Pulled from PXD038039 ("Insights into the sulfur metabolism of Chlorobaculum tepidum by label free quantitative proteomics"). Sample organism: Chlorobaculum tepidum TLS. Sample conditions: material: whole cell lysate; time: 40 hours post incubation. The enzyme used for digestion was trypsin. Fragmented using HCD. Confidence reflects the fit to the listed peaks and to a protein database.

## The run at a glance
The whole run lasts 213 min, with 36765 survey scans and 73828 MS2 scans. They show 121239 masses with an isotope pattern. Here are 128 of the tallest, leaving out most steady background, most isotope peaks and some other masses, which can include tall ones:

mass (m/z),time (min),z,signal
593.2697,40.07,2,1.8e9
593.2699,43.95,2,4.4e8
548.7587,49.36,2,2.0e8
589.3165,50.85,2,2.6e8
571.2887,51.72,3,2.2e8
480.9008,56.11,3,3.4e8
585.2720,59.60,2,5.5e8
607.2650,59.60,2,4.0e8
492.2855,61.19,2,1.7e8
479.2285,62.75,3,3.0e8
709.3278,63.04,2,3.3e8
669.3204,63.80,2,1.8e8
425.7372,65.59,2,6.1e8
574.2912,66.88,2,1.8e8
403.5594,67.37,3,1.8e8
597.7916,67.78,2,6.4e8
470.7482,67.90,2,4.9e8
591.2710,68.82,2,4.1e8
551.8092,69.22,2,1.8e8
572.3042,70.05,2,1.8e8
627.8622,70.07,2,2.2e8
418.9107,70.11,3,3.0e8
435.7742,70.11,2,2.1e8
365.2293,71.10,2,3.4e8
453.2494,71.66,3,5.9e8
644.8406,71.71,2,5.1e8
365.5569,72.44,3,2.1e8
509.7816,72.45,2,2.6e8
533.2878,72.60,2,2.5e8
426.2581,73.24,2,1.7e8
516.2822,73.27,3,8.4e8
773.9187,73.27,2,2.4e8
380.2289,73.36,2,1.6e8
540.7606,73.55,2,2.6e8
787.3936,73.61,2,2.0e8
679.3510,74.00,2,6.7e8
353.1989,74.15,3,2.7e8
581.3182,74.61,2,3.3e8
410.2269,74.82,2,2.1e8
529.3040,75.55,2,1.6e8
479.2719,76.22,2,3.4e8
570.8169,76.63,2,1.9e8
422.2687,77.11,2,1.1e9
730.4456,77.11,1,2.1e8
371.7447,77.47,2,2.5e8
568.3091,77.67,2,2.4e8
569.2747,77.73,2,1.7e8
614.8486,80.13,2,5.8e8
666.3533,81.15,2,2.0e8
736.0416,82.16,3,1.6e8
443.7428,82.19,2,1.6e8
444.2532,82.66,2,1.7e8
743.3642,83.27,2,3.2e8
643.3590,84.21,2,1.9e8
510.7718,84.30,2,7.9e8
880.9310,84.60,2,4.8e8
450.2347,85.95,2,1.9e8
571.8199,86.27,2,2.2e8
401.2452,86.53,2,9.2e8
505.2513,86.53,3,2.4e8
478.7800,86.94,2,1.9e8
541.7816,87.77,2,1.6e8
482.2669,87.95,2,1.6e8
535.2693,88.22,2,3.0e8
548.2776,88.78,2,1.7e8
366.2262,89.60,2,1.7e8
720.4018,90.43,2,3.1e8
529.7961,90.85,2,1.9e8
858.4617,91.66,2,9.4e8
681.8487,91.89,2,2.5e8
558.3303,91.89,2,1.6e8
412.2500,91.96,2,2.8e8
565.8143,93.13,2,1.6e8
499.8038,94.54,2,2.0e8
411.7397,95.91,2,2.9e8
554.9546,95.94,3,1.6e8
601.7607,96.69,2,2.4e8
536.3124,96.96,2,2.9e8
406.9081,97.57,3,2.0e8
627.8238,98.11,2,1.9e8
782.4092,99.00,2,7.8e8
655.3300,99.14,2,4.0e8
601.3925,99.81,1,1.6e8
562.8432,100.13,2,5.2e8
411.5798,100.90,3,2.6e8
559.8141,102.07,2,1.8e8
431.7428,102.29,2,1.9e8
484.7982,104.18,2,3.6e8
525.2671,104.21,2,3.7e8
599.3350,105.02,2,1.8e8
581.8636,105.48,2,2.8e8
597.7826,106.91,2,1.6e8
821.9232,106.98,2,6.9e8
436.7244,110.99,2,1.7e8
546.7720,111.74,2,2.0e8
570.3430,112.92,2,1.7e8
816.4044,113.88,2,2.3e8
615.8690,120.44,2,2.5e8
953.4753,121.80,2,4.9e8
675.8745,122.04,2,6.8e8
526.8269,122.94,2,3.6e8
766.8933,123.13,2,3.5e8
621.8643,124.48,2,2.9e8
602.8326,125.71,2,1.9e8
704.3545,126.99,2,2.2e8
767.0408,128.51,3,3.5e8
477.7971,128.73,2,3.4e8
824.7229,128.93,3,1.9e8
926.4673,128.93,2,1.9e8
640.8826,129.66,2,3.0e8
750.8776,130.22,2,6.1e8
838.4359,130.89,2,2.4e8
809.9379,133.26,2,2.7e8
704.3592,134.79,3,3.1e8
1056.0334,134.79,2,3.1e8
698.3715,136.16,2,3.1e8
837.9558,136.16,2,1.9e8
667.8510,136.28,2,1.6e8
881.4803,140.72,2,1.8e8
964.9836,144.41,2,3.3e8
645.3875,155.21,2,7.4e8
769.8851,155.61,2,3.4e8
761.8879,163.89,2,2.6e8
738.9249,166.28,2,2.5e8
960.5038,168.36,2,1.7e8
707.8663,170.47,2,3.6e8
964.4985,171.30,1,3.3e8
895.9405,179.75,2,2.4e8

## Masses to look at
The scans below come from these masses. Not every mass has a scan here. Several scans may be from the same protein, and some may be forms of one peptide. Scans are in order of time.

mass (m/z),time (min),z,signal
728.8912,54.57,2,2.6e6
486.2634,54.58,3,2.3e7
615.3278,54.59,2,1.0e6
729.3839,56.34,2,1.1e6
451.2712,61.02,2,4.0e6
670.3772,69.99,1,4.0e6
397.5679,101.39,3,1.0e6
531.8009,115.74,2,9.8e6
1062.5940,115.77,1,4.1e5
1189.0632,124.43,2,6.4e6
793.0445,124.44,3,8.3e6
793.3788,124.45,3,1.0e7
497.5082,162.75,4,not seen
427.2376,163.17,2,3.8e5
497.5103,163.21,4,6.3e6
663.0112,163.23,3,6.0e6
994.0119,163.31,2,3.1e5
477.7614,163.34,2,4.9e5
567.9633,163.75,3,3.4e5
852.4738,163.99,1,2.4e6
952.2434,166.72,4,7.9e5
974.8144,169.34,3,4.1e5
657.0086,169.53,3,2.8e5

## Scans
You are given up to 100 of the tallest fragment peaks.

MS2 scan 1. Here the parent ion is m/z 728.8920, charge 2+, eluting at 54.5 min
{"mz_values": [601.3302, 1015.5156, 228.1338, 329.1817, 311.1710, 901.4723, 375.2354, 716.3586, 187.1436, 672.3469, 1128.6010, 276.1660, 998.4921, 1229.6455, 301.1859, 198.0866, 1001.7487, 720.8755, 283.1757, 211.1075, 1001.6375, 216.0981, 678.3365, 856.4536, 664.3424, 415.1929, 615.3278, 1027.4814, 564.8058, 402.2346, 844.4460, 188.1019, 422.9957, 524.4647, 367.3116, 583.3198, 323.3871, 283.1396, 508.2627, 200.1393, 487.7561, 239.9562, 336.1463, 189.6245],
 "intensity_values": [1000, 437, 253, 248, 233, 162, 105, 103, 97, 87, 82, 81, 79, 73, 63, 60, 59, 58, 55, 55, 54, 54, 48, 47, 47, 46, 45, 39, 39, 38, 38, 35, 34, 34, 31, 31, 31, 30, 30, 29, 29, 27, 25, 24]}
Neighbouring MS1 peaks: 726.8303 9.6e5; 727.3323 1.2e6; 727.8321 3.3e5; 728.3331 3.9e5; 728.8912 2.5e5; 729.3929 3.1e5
Fragment assignments: y5 601.3302, y9 1015.5156, b2 228.1338, b3 329.1817, b3-H2O 311.1710, y8 901.4723, y3 375.2354, y6 716.3586, y12²⁺ 672.3469, y10 1128.6010, y2 276.1660, y9-NH3 998.4921, y11 1229.6455, a3 301.1859, int(NT-H2O) 198.0866, b2-NH3 211.1075, int(NT) 216.0981, b8 856.4536, int(NGKD) 415.1929, y11²⁺ 615.3278, y10²⁺ 564.8058, y7 844.4460, int(NT-CO) 188.1019, y5-H2O 583.3198, y9²⁺ 508.2627, a2 200.1393
Ranked matches: {"INTINGKDPEVTR": 0.99}

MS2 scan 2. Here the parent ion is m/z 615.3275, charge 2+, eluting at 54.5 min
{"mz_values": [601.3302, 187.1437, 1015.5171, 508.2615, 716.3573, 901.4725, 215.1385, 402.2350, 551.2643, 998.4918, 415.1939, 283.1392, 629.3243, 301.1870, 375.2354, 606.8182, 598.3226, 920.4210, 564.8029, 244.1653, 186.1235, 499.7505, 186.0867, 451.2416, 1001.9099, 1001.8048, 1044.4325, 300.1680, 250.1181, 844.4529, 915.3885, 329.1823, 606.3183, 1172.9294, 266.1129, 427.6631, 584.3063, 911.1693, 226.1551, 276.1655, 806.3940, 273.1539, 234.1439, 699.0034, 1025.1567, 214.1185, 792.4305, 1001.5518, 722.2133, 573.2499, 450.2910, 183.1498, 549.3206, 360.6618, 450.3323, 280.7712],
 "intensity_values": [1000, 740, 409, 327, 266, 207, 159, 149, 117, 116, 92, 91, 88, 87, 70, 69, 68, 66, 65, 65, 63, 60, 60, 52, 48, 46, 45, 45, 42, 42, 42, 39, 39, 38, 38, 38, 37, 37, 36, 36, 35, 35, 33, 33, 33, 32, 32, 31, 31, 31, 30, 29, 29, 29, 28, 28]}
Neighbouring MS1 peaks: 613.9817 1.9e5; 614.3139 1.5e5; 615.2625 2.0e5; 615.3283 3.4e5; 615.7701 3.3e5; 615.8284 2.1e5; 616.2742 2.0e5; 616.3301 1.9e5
Against scan 1, this peptide measures about 227.13 Da lighter. The two peak together, so the shorter may have broken off the longer in the ion source. Recurring here: that scan's y3, y5, y6, y7, y8, y9, y9²⁺ and y10²⁺. Moved by the same mass: scan 1's b8 to 629.3243 (b6 here).
Fragment assignments: y5 601.3302, a2 187.1437, y9 1015.5171, y9²⁺ 508.2615, y6 716.3573, y8 901.4725, b2 215.1385, y9-NH3 998.4918, int(NGKD) 415.1939, b6 629.3243, a3 301.1870, y3 375.2354, prec-NH3²⁺ 606.8182, y10²⁺ 564.8029, int(GK) 186.1235, y9-NH3²⁺ 499.7505, y8²⁺ 451.2416, int(NGK) 300.1680, y7 844.4529, b3 329.1823, prec-H2O²⁺ 606.3183, y5-NH3 584.3063, y2 276.1655
Ranked matches: {"TINGKDPEVTR": 0.99}

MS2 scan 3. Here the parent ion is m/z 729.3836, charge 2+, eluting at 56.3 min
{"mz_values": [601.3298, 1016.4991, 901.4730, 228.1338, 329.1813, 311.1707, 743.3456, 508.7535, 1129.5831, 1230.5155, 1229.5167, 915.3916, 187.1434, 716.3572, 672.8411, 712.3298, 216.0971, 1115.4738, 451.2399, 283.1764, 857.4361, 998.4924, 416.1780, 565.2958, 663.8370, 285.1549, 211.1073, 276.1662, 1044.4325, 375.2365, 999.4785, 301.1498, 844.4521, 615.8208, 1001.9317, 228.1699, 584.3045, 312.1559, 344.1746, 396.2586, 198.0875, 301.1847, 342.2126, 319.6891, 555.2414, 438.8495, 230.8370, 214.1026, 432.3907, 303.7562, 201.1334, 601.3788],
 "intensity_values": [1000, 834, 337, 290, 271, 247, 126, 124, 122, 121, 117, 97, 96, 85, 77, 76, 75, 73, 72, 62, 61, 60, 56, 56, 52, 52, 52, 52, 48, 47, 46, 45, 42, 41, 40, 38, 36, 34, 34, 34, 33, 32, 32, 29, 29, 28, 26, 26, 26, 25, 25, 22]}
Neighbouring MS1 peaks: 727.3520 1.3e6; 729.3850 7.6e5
Compared with scan 1, the neutral mass is about 0.98 Da heavier. Recurring here: scan 1's b2, b3, y2, y3, y5, y6, y7 and y8. Shifted by that mass, divided by the ion's charge: that scan's b8 to 857.4361, y9 to 1016.4991, y9²⁺ to 508.7535, y10 to 1129.5831, y10²⁺ to 565.2958.
Fragment assignments: y5 601.3298, y9 1016.4991, y8 901.4730, b2 228.1338, b3 329.1813, b3-H2O 311.1707, y9²⁺ 508.7535, y10 1129.5831, y6 716.3572, y12²⁺ 672.8411, int(NT) 216.0971, y8²⁺ 451.2399, b8 857.4361, y9-H2O 998.4924, int(N(deam)GKD) 416.1780, y10²⁺ 565.2958, y12-H2O²⁺ 663.8370, b2-NH3 211.1073, y2 276.1662, y3 375.2365, y9-NH3 999.4785, int(N(deam)GK) 301.1498, y7 844.4521, y11²⁺ 615.8208, y5-NH3 584.3045, b3-NH3 312.1559, int(NT-H2O) 198.0875, a3 301.1847
Ranked matches: {"INTIN(deam)GKDPEVTR": 0.99}

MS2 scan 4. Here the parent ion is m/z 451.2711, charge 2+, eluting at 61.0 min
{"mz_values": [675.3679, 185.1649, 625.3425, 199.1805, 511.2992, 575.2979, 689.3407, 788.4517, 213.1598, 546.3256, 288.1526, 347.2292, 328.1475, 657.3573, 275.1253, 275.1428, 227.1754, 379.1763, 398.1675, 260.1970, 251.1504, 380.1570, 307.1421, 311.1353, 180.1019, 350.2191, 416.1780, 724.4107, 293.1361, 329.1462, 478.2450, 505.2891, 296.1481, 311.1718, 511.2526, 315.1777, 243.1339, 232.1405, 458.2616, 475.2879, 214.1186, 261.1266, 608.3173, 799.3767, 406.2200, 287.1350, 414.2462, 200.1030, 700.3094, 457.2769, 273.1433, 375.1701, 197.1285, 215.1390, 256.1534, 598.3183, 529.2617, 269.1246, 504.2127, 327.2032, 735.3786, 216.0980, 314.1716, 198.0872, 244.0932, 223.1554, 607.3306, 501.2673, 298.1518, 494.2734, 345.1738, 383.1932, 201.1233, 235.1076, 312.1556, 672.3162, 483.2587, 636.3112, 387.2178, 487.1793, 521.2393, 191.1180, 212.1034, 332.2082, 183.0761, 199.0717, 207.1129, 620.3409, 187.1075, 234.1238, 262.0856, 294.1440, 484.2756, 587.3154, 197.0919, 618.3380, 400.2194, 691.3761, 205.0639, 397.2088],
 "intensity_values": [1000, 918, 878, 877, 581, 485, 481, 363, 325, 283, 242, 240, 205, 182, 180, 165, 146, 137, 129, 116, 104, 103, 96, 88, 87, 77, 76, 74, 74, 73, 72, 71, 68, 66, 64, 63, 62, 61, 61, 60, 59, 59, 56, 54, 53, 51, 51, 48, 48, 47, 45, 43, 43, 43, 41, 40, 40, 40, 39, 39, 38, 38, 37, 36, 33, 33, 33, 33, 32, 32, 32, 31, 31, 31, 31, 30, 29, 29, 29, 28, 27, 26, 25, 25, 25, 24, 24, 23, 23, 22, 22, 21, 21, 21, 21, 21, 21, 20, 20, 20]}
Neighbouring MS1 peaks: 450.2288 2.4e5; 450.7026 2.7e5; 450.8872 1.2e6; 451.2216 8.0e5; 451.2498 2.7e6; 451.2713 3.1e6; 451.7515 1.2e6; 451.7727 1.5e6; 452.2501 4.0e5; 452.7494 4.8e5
Fragment assignments: y6 675.3679, a2 199.1805, y7 788.4517, y5 546.3256, y3 347.2292, y6-H2O 657.3573, b2 227.1754, y2 260.1970, int(EAQ-H2O) 311.1353, int(EAQS) 416.1780, int(EAQ) 329.1462, y4-NH3 458.2616, y4 475.2879, int(AQS) 287.1350, y4-H2O 457.2769, int(AQS-H2O) 269.1246, int(IEA) 314.1716, int(AQSL) 400.2194
Ranked matches: {"IIEAQSLK": 0.99}
Probable co-eluting peptide: LVNPVM(ox)GR, 2+, precursor 451.25. Ions: b2 213.1598, y2 232.1405, b3 327.2032, y3 379.1763, y4 478.2450, y5 575.2979, y6 689.3407

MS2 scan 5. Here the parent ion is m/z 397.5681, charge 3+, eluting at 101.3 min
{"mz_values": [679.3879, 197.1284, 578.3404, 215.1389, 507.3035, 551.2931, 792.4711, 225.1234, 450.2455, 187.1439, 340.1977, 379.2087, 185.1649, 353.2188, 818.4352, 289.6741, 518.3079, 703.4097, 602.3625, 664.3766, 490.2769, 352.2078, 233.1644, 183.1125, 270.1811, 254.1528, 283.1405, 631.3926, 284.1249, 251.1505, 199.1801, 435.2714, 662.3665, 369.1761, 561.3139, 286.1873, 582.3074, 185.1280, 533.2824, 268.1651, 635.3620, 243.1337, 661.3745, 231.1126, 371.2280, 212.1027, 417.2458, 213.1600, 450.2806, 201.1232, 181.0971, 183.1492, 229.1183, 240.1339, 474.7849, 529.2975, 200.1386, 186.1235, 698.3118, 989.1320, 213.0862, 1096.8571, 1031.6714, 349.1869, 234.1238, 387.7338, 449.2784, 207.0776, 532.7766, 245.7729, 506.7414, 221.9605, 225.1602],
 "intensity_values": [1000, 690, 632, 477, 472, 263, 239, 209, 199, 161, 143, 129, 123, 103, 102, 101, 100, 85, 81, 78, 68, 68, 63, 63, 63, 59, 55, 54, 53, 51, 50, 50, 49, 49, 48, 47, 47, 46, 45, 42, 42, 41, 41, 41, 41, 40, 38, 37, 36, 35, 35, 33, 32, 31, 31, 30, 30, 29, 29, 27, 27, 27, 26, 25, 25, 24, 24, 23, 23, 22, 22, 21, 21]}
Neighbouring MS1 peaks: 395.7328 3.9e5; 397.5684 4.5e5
Fragment assignments: y6 679.3879, y5 578.3404, a2 215.1389, y4 507.3035, y7 792.4711, b2-H2O 225.1234, y6²⁺ 340.1977, int(VI-CO) 185.1649, y5²⁺ 289.6741, y4-NH3 490.2769, int(LGV) 270.1811, y4²⁺ 254.1528, y6-NH3 662.3665, y5-NH3 561.3139, y2-NH3 286.1873, b2 243.1337, y6-H2O 661.3745, int(GVIT) 371.2280, int(VI) 213.1600, y3 450.2806, y9²⁺ 474.7849, y7-H2O²⁺ 387.7338
Ranked matches: {"ELGVITAGFRK": 0.99}

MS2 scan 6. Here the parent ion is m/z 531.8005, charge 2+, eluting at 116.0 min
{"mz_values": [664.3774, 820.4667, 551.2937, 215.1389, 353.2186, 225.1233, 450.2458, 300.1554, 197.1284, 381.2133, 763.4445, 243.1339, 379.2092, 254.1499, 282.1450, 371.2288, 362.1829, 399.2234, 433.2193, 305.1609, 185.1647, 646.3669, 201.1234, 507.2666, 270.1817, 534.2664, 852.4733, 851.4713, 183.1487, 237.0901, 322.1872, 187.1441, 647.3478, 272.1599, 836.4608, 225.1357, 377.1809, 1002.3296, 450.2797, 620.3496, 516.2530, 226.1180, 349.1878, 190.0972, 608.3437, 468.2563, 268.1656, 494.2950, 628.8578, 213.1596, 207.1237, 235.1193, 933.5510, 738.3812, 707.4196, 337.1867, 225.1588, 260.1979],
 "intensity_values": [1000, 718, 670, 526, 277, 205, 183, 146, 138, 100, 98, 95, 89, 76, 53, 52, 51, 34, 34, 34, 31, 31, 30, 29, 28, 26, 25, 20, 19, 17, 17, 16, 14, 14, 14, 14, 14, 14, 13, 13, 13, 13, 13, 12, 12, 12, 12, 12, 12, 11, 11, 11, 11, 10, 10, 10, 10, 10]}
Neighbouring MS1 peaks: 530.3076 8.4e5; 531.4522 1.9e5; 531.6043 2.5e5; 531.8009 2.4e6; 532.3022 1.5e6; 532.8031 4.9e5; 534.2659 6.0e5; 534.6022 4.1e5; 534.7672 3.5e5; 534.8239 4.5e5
Against scan 5, this peptide measures about 128.10 Da lighter. Recurring here: that scan's b2. Moved by the same mass: that scan's y3 to 322.1872 (y2 here), y4 to 379.2092 (y3 here), y5 to 450.2458 (y4 here), y6 to 551.2937 (y5 here), y7 to 664.3774 (y6 here).
Fragment assignments: y6 664.3774, y8 820.4667, y5 551.2937, a2 215.1389, b2-H2O 225.1233, y4 450.2458, b3 300.1554, b4-H2O 381.2133, y7 763.4445, b2 243.1339, y3 379.2092, b3-H2O 282.1450, a4 371.2288, y3-NH3 362.1829, b4 399.2234, y4-NH3 433.2193, y2-NH3 305.1609, int(VI-CO) 185.1647, y6-H2O 646.3669, int(LGV) 270.1817, y5-NH3 534.2664, y2 322.1872, y6-NH3 647.3478, a3 272.1599, int(TAGF) 377.1809, b5-H2O 494.2950, int(VI) 213.1596, y9 933.5510
Ranked matches: {"ELGVITAGFR": 0.99}

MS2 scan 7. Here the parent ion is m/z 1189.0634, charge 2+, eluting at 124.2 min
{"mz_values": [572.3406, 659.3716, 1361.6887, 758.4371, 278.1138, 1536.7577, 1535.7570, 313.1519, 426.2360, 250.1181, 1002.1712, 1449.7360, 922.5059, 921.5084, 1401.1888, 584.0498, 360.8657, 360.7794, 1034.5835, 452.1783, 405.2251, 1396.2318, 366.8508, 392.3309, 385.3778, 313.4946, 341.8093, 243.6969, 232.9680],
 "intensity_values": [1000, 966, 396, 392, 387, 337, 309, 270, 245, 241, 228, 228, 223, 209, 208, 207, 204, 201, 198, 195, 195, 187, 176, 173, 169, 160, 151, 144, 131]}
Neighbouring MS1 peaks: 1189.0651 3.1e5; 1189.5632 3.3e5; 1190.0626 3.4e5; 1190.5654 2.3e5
Fragment assignments: y5 572.3406, y6 659.3716, y12 1361.6887, y7 758.4371, int(NY) 278.1138, y14 M+1 1536.7577, y14 1535.7570, int(PSQ) 313.1519, int(PSQI) 426.2360, int(NY-CO) 250.1181, y8 M+1 922.5059, y8 921.5084, y9 1034.5835, b4 452.1783
Ranked matches: {"SSNYNYLSSPDDIYVSPSQIK": 0.90}

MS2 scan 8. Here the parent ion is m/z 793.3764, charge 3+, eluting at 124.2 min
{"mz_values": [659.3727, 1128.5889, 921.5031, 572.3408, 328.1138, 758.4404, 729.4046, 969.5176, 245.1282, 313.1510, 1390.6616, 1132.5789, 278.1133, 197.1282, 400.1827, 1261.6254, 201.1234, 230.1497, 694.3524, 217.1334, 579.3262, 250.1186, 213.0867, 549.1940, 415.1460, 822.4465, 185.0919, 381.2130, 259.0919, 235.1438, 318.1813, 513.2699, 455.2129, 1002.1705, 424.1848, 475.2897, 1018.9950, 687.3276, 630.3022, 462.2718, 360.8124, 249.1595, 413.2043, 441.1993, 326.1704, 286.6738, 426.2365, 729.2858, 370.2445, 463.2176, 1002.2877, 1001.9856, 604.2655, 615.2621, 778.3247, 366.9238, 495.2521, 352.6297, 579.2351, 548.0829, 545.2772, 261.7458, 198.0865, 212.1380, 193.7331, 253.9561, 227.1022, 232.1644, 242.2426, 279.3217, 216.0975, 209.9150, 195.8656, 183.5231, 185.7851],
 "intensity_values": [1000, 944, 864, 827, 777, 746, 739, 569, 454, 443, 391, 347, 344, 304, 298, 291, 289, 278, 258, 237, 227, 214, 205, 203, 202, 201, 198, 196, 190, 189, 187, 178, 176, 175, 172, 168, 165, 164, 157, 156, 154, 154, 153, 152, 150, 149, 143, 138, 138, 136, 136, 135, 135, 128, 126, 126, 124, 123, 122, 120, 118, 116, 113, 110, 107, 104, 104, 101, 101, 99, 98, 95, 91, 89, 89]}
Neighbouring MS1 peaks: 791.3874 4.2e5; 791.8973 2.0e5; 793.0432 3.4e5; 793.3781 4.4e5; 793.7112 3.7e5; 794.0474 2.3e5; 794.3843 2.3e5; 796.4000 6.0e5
Fragment assignments: y6 659.3727, y8 921.5031, y5 572.3408, int(PDD) 328.1138, y7 758.4404, int(PSQ) 313.1510, y10-NH3 1132.5789, int(SPSQ) 400.1827, b5-NH3 549.1940, int(SPDD) 415.1460, y4 475.2897, int(PDDI) 441.1993, y5²⁺ 286.6738, int(PSQI) 426.2365, b6 729.2858, y3-H2O 370.2445, int(PDDIY) 604.2655
Ranked matches: {"SSNYNYLSSPDDIYVSPSQIK with an M+1 precursor": 0.90}

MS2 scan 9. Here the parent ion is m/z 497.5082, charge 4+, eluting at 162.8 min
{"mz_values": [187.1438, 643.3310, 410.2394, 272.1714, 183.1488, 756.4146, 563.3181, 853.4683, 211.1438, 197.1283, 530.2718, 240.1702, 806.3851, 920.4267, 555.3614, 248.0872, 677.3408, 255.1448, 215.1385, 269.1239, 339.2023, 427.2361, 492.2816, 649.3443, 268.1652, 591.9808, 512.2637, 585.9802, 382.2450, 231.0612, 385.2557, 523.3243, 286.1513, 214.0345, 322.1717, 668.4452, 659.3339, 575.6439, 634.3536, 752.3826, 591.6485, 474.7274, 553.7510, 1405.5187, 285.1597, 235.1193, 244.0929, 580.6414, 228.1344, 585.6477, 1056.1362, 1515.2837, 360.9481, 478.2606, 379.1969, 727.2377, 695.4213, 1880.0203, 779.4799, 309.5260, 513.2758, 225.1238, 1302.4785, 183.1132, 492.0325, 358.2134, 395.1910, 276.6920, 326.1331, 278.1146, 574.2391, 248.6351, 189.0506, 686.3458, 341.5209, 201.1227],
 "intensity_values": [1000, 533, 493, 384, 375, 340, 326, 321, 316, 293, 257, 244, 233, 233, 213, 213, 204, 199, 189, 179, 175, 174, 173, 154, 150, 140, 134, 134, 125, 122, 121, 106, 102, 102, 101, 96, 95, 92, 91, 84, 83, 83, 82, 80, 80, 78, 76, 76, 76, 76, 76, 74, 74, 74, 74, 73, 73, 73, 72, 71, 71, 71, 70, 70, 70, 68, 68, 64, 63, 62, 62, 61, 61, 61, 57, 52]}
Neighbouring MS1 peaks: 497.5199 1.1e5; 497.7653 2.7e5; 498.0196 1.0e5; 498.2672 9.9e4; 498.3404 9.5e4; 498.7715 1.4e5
Fragment assignments: y5 643.3310, y6 756.4146, y7 853.4683, b4 530.2718, b6 806.3851, b7 920.4267, b5 677.3408, b2-NH3 269.1239, y7²⁺ 427.2361, a5 649.3443, b4-H2O 512.2637, b2 286.1513, y5²⁺ 322.1717, b5-H2O 659.3339, y7³⁺ 285.1597, int(PLF) 358.2134, y4²⁺ 248.6351
Ranked matches: {"ERPFFENLTPLFPHSR": 0.99}

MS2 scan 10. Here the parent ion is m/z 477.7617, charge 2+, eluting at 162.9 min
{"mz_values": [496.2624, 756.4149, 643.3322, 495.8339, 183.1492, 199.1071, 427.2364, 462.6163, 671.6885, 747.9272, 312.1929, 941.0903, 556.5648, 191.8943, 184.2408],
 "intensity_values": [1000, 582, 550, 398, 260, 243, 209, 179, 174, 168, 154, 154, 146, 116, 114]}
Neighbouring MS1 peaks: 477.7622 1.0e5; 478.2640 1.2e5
Against scan 9, the neutral mass is about 1032.49 Da lighter. The peaks in common include that scan's y5, y6 and y7²⁺.
Fragment assignments: y4 496.2624, y6 756.4149, y5 643.3322, b2 199.1071, y7²⁺ 427.2364, b3 312.1929
Ranked matches: {"TPLFPHSR": 0.99}

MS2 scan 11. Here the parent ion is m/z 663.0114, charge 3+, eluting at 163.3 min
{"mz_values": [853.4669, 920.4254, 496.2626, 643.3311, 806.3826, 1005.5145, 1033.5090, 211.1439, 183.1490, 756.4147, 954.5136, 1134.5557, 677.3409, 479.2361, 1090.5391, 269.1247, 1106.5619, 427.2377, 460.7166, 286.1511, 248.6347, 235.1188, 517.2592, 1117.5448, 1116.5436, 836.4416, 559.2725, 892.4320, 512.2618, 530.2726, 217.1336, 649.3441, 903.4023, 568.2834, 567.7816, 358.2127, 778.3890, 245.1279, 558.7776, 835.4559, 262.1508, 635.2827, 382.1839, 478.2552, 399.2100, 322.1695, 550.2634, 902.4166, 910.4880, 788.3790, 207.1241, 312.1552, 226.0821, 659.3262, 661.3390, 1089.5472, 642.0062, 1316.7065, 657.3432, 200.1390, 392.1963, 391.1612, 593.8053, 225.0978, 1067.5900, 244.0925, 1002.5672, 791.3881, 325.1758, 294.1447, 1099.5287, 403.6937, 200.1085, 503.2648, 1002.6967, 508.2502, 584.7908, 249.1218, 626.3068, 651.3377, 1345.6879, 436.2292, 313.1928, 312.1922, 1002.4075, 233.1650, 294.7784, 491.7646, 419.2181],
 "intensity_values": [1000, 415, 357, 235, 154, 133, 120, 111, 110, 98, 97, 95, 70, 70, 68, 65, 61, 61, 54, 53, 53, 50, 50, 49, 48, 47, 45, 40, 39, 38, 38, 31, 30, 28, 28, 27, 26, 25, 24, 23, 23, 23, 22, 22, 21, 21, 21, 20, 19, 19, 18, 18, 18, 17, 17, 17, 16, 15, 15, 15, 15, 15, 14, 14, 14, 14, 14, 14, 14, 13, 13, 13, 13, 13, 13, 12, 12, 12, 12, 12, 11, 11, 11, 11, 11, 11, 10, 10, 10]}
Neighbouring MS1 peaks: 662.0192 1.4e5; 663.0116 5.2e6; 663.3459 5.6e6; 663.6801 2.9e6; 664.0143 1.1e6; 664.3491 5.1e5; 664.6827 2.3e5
The same neutral mass as scan 9, in a different charge state. Recurring here: that scan's b6, b7, y4²⁺, y5, y5²⁺, y6, y7 and y7²⁺.
Fragment assignments: y7 853.4669, b7 920.4254, y4 496.2626, y5 643.3311, b6 806.3826, a8 1005.5145, b8 1033.5090, int(PL) 211.1439, int(PL-CO) 183.1490, y6 756.4147, y8 954.5136, b9 1134.5557, b5 677.3409, y4-NH3 479.2361, b2-NH3 269.1247, a9 1106.5619, y7²⁺ 427.2377, b7²⁺ 460.7166, b2 286.1511, y4²⁺ 248.6347, int(PH) 235.1188, b8²⁺ 517.2592, b9-H2O M+1 1117.5448, b9-H2O 1116.5436, y7-NH3 836.4416, b9-NH3²⁺ 559.2725, a7 892.4320, b4-H2O 512.2618, b4 530.2726, int(PF-CO) 217.1336, a5 649.3441, b7-NH3 903.4023, b9²⁺ M+1 568.2834, b9²⁺ 567.7816, int(PLF) 358.2127, a6 778.3890, int(PF) 245.1279, b9-H2O²⁺ 558.7776, y7-H2O 835.4559, y2 262.1508, int(PFFEN) 635.2827, y3-NH3 382.1839, y4-H2O 478.2552, y3 399.2100, y5²⁺ 322.1695, b7-H2O 902.4166, b6-H2O 788.3790, int(PH-CO) 207.1241, int(EN-H2O) 226.0821, b5-H2O 659.3262, int(PFF) 392.1963, int(FEN) 391.1612, int(HS) 225.0978, y9 1067.5900, int(EN) 244.0925, b6²⁺ 403.6937, y3²⁺ 200.1085, b8-H2O²⁺ 508.2502, y5-NH3 626.3068, int(LTP) 312.1922
Ranked matches: {"ERPFFENLTPLFPHSR": 0.99}

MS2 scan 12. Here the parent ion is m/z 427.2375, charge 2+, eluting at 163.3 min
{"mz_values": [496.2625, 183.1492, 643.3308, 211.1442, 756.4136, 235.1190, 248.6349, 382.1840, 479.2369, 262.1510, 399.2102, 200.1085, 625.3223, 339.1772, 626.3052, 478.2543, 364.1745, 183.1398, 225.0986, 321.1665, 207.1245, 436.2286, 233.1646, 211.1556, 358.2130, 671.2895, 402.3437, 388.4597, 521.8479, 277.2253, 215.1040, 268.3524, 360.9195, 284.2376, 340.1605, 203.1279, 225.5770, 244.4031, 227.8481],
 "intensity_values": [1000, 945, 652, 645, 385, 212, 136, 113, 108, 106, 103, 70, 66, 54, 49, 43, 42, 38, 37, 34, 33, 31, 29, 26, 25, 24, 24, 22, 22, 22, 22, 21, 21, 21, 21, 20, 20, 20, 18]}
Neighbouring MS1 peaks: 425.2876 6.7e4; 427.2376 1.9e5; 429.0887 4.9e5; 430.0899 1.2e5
Compared with scan 10, this peptide measures about 101.05 Da lighter. Recurring here: scan 10's y4, y5 and y6. Shifted by that mass: that scan's b3 to 211.1442 (b2 here).
Fragment assignments: y4 496.2625, a2 183.1492, y5 643.3308, b2 211.1442, y6 756.4136, int(PH) 235.1190, y4²⁺ 248.6349, y3-NH3 382.1840, y4-NH3 479.2369, y2 262.1510, y3 399.2102, y5-H2O 625.3223, y5-NH3 626.3052, y4-H2O 478.2543, int(HS) 225.0986, int(PH-CO) 207.1245, b3 358.2130
Ranked matches: {"PLFPHSR": 0.99}

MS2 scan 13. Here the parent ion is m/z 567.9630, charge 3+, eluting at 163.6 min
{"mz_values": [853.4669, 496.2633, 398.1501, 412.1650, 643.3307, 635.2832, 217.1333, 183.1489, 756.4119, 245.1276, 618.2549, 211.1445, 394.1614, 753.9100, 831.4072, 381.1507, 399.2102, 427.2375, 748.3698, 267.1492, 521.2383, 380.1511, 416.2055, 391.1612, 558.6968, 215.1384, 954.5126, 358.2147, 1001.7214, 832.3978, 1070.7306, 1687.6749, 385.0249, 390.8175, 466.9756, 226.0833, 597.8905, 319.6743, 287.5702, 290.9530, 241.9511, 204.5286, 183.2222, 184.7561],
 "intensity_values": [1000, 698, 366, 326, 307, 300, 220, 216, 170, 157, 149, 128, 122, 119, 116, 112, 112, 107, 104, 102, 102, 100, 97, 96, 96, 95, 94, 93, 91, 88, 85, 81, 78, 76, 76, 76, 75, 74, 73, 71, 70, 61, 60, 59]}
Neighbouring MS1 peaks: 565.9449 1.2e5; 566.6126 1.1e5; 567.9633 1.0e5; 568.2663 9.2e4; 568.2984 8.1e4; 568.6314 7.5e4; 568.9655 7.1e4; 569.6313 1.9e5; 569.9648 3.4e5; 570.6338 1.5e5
Against scan 9, the neutral mass is about 285.14 Da lighter. Recurring here: that scan's y5, y6, y7 and y7²⁺. Shifted by that mass: that scan's b4 to 245.1276 (b2 here), b6 to 521.2383 (b4 here), b7 to 635.2832 (b5 here).
Fragment assignments: y7 853.4669, y4 496.2633, y5 643.3307, b5 635.2832, a2 217.1333, int(PL-CO) 183.1489, y6 756.4119, b2 245.1276, b5-NH3 618.2549, int(PL) 211.1445, b7-H2O 831.4072, y3 399.2102, y7²⁺ 427.2375, b6 748.3698, b4 521.2383, int(FEN) 391.1612, int(LT) 215.1384, y8 954.5126, int(PLF) 358.2147, b7-NH3 832.3978
Ranked matches: {"PFFENLTPLFPHSR": 0.99}

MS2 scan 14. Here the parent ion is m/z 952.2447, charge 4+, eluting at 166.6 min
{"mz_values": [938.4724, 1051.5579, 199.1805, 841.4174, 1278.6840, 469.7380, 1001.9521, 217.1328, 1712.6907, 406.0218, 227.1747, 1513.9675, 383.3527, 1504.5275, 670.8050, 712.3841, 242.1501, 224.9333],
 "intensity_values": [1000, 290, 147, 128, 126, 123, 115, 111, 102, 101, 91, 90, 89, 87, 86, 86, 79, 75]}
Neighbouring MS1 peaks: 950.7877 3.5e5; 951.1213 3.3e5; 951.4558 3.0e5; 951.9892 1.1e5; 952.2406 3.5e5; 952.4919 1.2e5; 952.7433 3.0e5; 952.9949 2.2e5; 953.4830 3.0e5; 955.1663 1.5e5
Fragment assignments: y8 938.4724, y9 1051.5579, a2 199.1805, y7 841.4174, y11 1278.6840, y8²⁺ 469.7380, b2 227.1747, y6 712.3841, int(LQ) 242.1501
Ranked matches: {"IIEAQSLKNPDSESGQVM(ox)VNTGVLQVIPEGYGFLR with an M+1 precursor": 0.55}

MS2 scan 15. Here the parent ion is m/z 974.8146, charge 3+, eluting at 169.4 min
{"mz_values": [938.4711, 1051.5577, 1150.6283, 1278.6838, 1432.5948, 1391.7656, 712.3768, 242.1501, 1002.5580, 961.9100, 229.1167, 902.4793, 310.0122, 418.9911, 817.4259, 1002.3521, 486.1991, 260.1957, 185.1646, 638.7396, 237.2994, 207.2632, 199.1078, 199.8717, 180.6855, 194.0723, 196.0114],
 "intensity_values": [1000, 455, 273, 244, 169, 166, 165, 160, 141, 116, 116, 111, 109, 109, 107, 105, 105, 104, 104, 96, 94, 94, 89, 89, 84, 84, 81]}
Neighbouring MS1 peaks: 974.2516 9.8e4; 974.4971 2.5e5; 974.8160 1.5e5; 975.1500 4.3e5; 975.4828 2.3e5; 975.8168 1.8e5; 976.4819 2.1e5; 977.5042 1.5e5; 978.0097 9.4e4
Fragment assignments: y8 938.4711, y9 1051.5577, y10 1150.6283, y11 1278.6838, b14 1432.5948, y12 1391.7656, y6 712.3768, int(LQ) 242.1501
Ranked matches: {"NPDSESGQVM(ox)VNTGVLQVIPEGYGFLR": 0.90}

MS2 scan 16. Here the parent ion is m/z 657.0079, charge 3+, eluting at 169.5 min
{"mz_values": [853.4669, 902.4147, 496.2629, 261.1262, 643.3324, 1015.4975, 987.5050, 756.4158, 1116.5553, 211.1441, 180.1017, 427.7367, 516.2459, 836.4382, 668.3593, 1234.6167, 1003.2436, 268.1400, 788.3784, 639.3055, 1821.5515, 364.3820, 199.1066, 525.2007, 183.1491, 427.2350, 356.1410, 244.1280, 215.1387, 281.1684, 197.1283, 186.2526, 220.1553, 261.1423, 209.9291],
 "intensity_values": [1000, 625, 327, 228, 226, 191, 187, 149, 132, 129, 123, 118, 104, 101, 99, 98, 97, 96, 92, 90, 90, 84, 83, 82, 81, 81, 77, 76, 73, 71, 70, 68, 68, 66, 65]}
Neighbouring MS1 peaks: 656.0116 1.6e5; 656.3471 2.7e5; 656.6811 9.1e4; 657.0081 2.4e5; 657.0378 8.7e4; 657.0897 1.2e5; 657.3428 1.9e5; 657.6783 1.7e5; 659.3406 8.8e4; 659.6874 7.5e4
Relative to scan 9, the neutral mass is about 18.00 Da lighter. The peaks in common include scan 9's y5, y6, y7 and y7²⁺. Moved by the same mass: that scan's b6 to 788.3784, b7 to 902.4147.
Fragment assignments: y7 853.4669, b7 902.4147, y4 496.2629, y5 643.3324, b8 1015.4975, a8 987.5050, y6 756.4158, b9 1116.5553, int(PL) 211.1441, y7-NH3 836.4382, b2 268.1400, b6 788.3784, int(TP) 199.1066, int(PL-CO) 183.1491, y7²⁺ 427.2350, int(LT) 215.1387, int(LT-H2O) 197.1283
Ranked matches: {"(pyro)-ERPFFENLTPLFPHSR": 0.50}

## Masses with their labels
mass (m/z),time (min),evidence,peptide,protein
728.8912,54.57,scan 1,INTINGKDPEVTR,rho
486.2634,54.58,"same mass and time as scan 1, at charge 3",INTINGKDPEVTR,rho
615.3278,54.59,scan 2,TINGKDPEVTR,rho
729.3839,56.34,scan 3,INTIN(deam)GKDPEVTR,rho
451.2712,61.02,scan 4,IIEAQSLK,rho
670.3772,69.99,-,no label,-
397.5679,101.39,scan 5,ELGVITAGFRK,rho
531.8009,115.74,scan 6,ELGVITAGFR,rho
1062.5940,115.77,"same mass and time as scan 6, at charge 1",ELGVITAGFR,rho
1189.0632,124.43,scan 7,SSNYNYLSSPDDIYVSPSQIK,rho
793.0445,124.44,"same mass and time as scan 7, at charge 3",SSNYNYLSSPDDIYVSPSQIK,rho
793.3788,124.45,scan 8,SSNYNYLSSPDDIYVSPSQIK with an M+1 precursor,rho
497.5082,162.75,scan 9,ERPFFENLTPLFPHSR,rho
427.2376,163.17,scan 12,PLFPHSR,rho
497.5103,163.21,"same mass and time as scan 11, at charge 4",ERPFFENLTPLFPHSR,rho
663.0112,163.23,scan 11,ERPFFENLTPLFPHSR,rho
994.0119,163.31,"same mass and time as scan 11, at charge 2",ERPFFENLTPLFPHSR,rho
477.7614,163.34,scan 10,TPLFPHSR,rho
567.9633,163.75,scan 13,PFFENLTPLFPHSR,rho
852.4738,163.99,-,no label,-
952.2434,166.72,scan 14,IIEAQSLKNPDSESGQVM(ox)VNTGVLQVIPEGYGFLR with an M+1 precursor (uncertain),"rho, if the peptide is right"
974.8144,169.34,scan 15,NPDSESGQVM(ox)VNTGVLQVIPEGYGFLR,rho
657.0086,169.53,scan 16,(pyro)-ERPFFENLTPLFPHSR (uncertain),"rho, if the peptide is right"

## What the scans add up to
- Scans 1, 2, 3, 4, 5, 6, 7, 8, 9, 10, 11, 12, 13 and 15: 11 peptides of Transcription termination factor Rho (rho, Q8KFQ8). These scans cover residues 29-39, 46-101 and 130-158 of its 429 residues. Scans 14 and 16 may belong here too.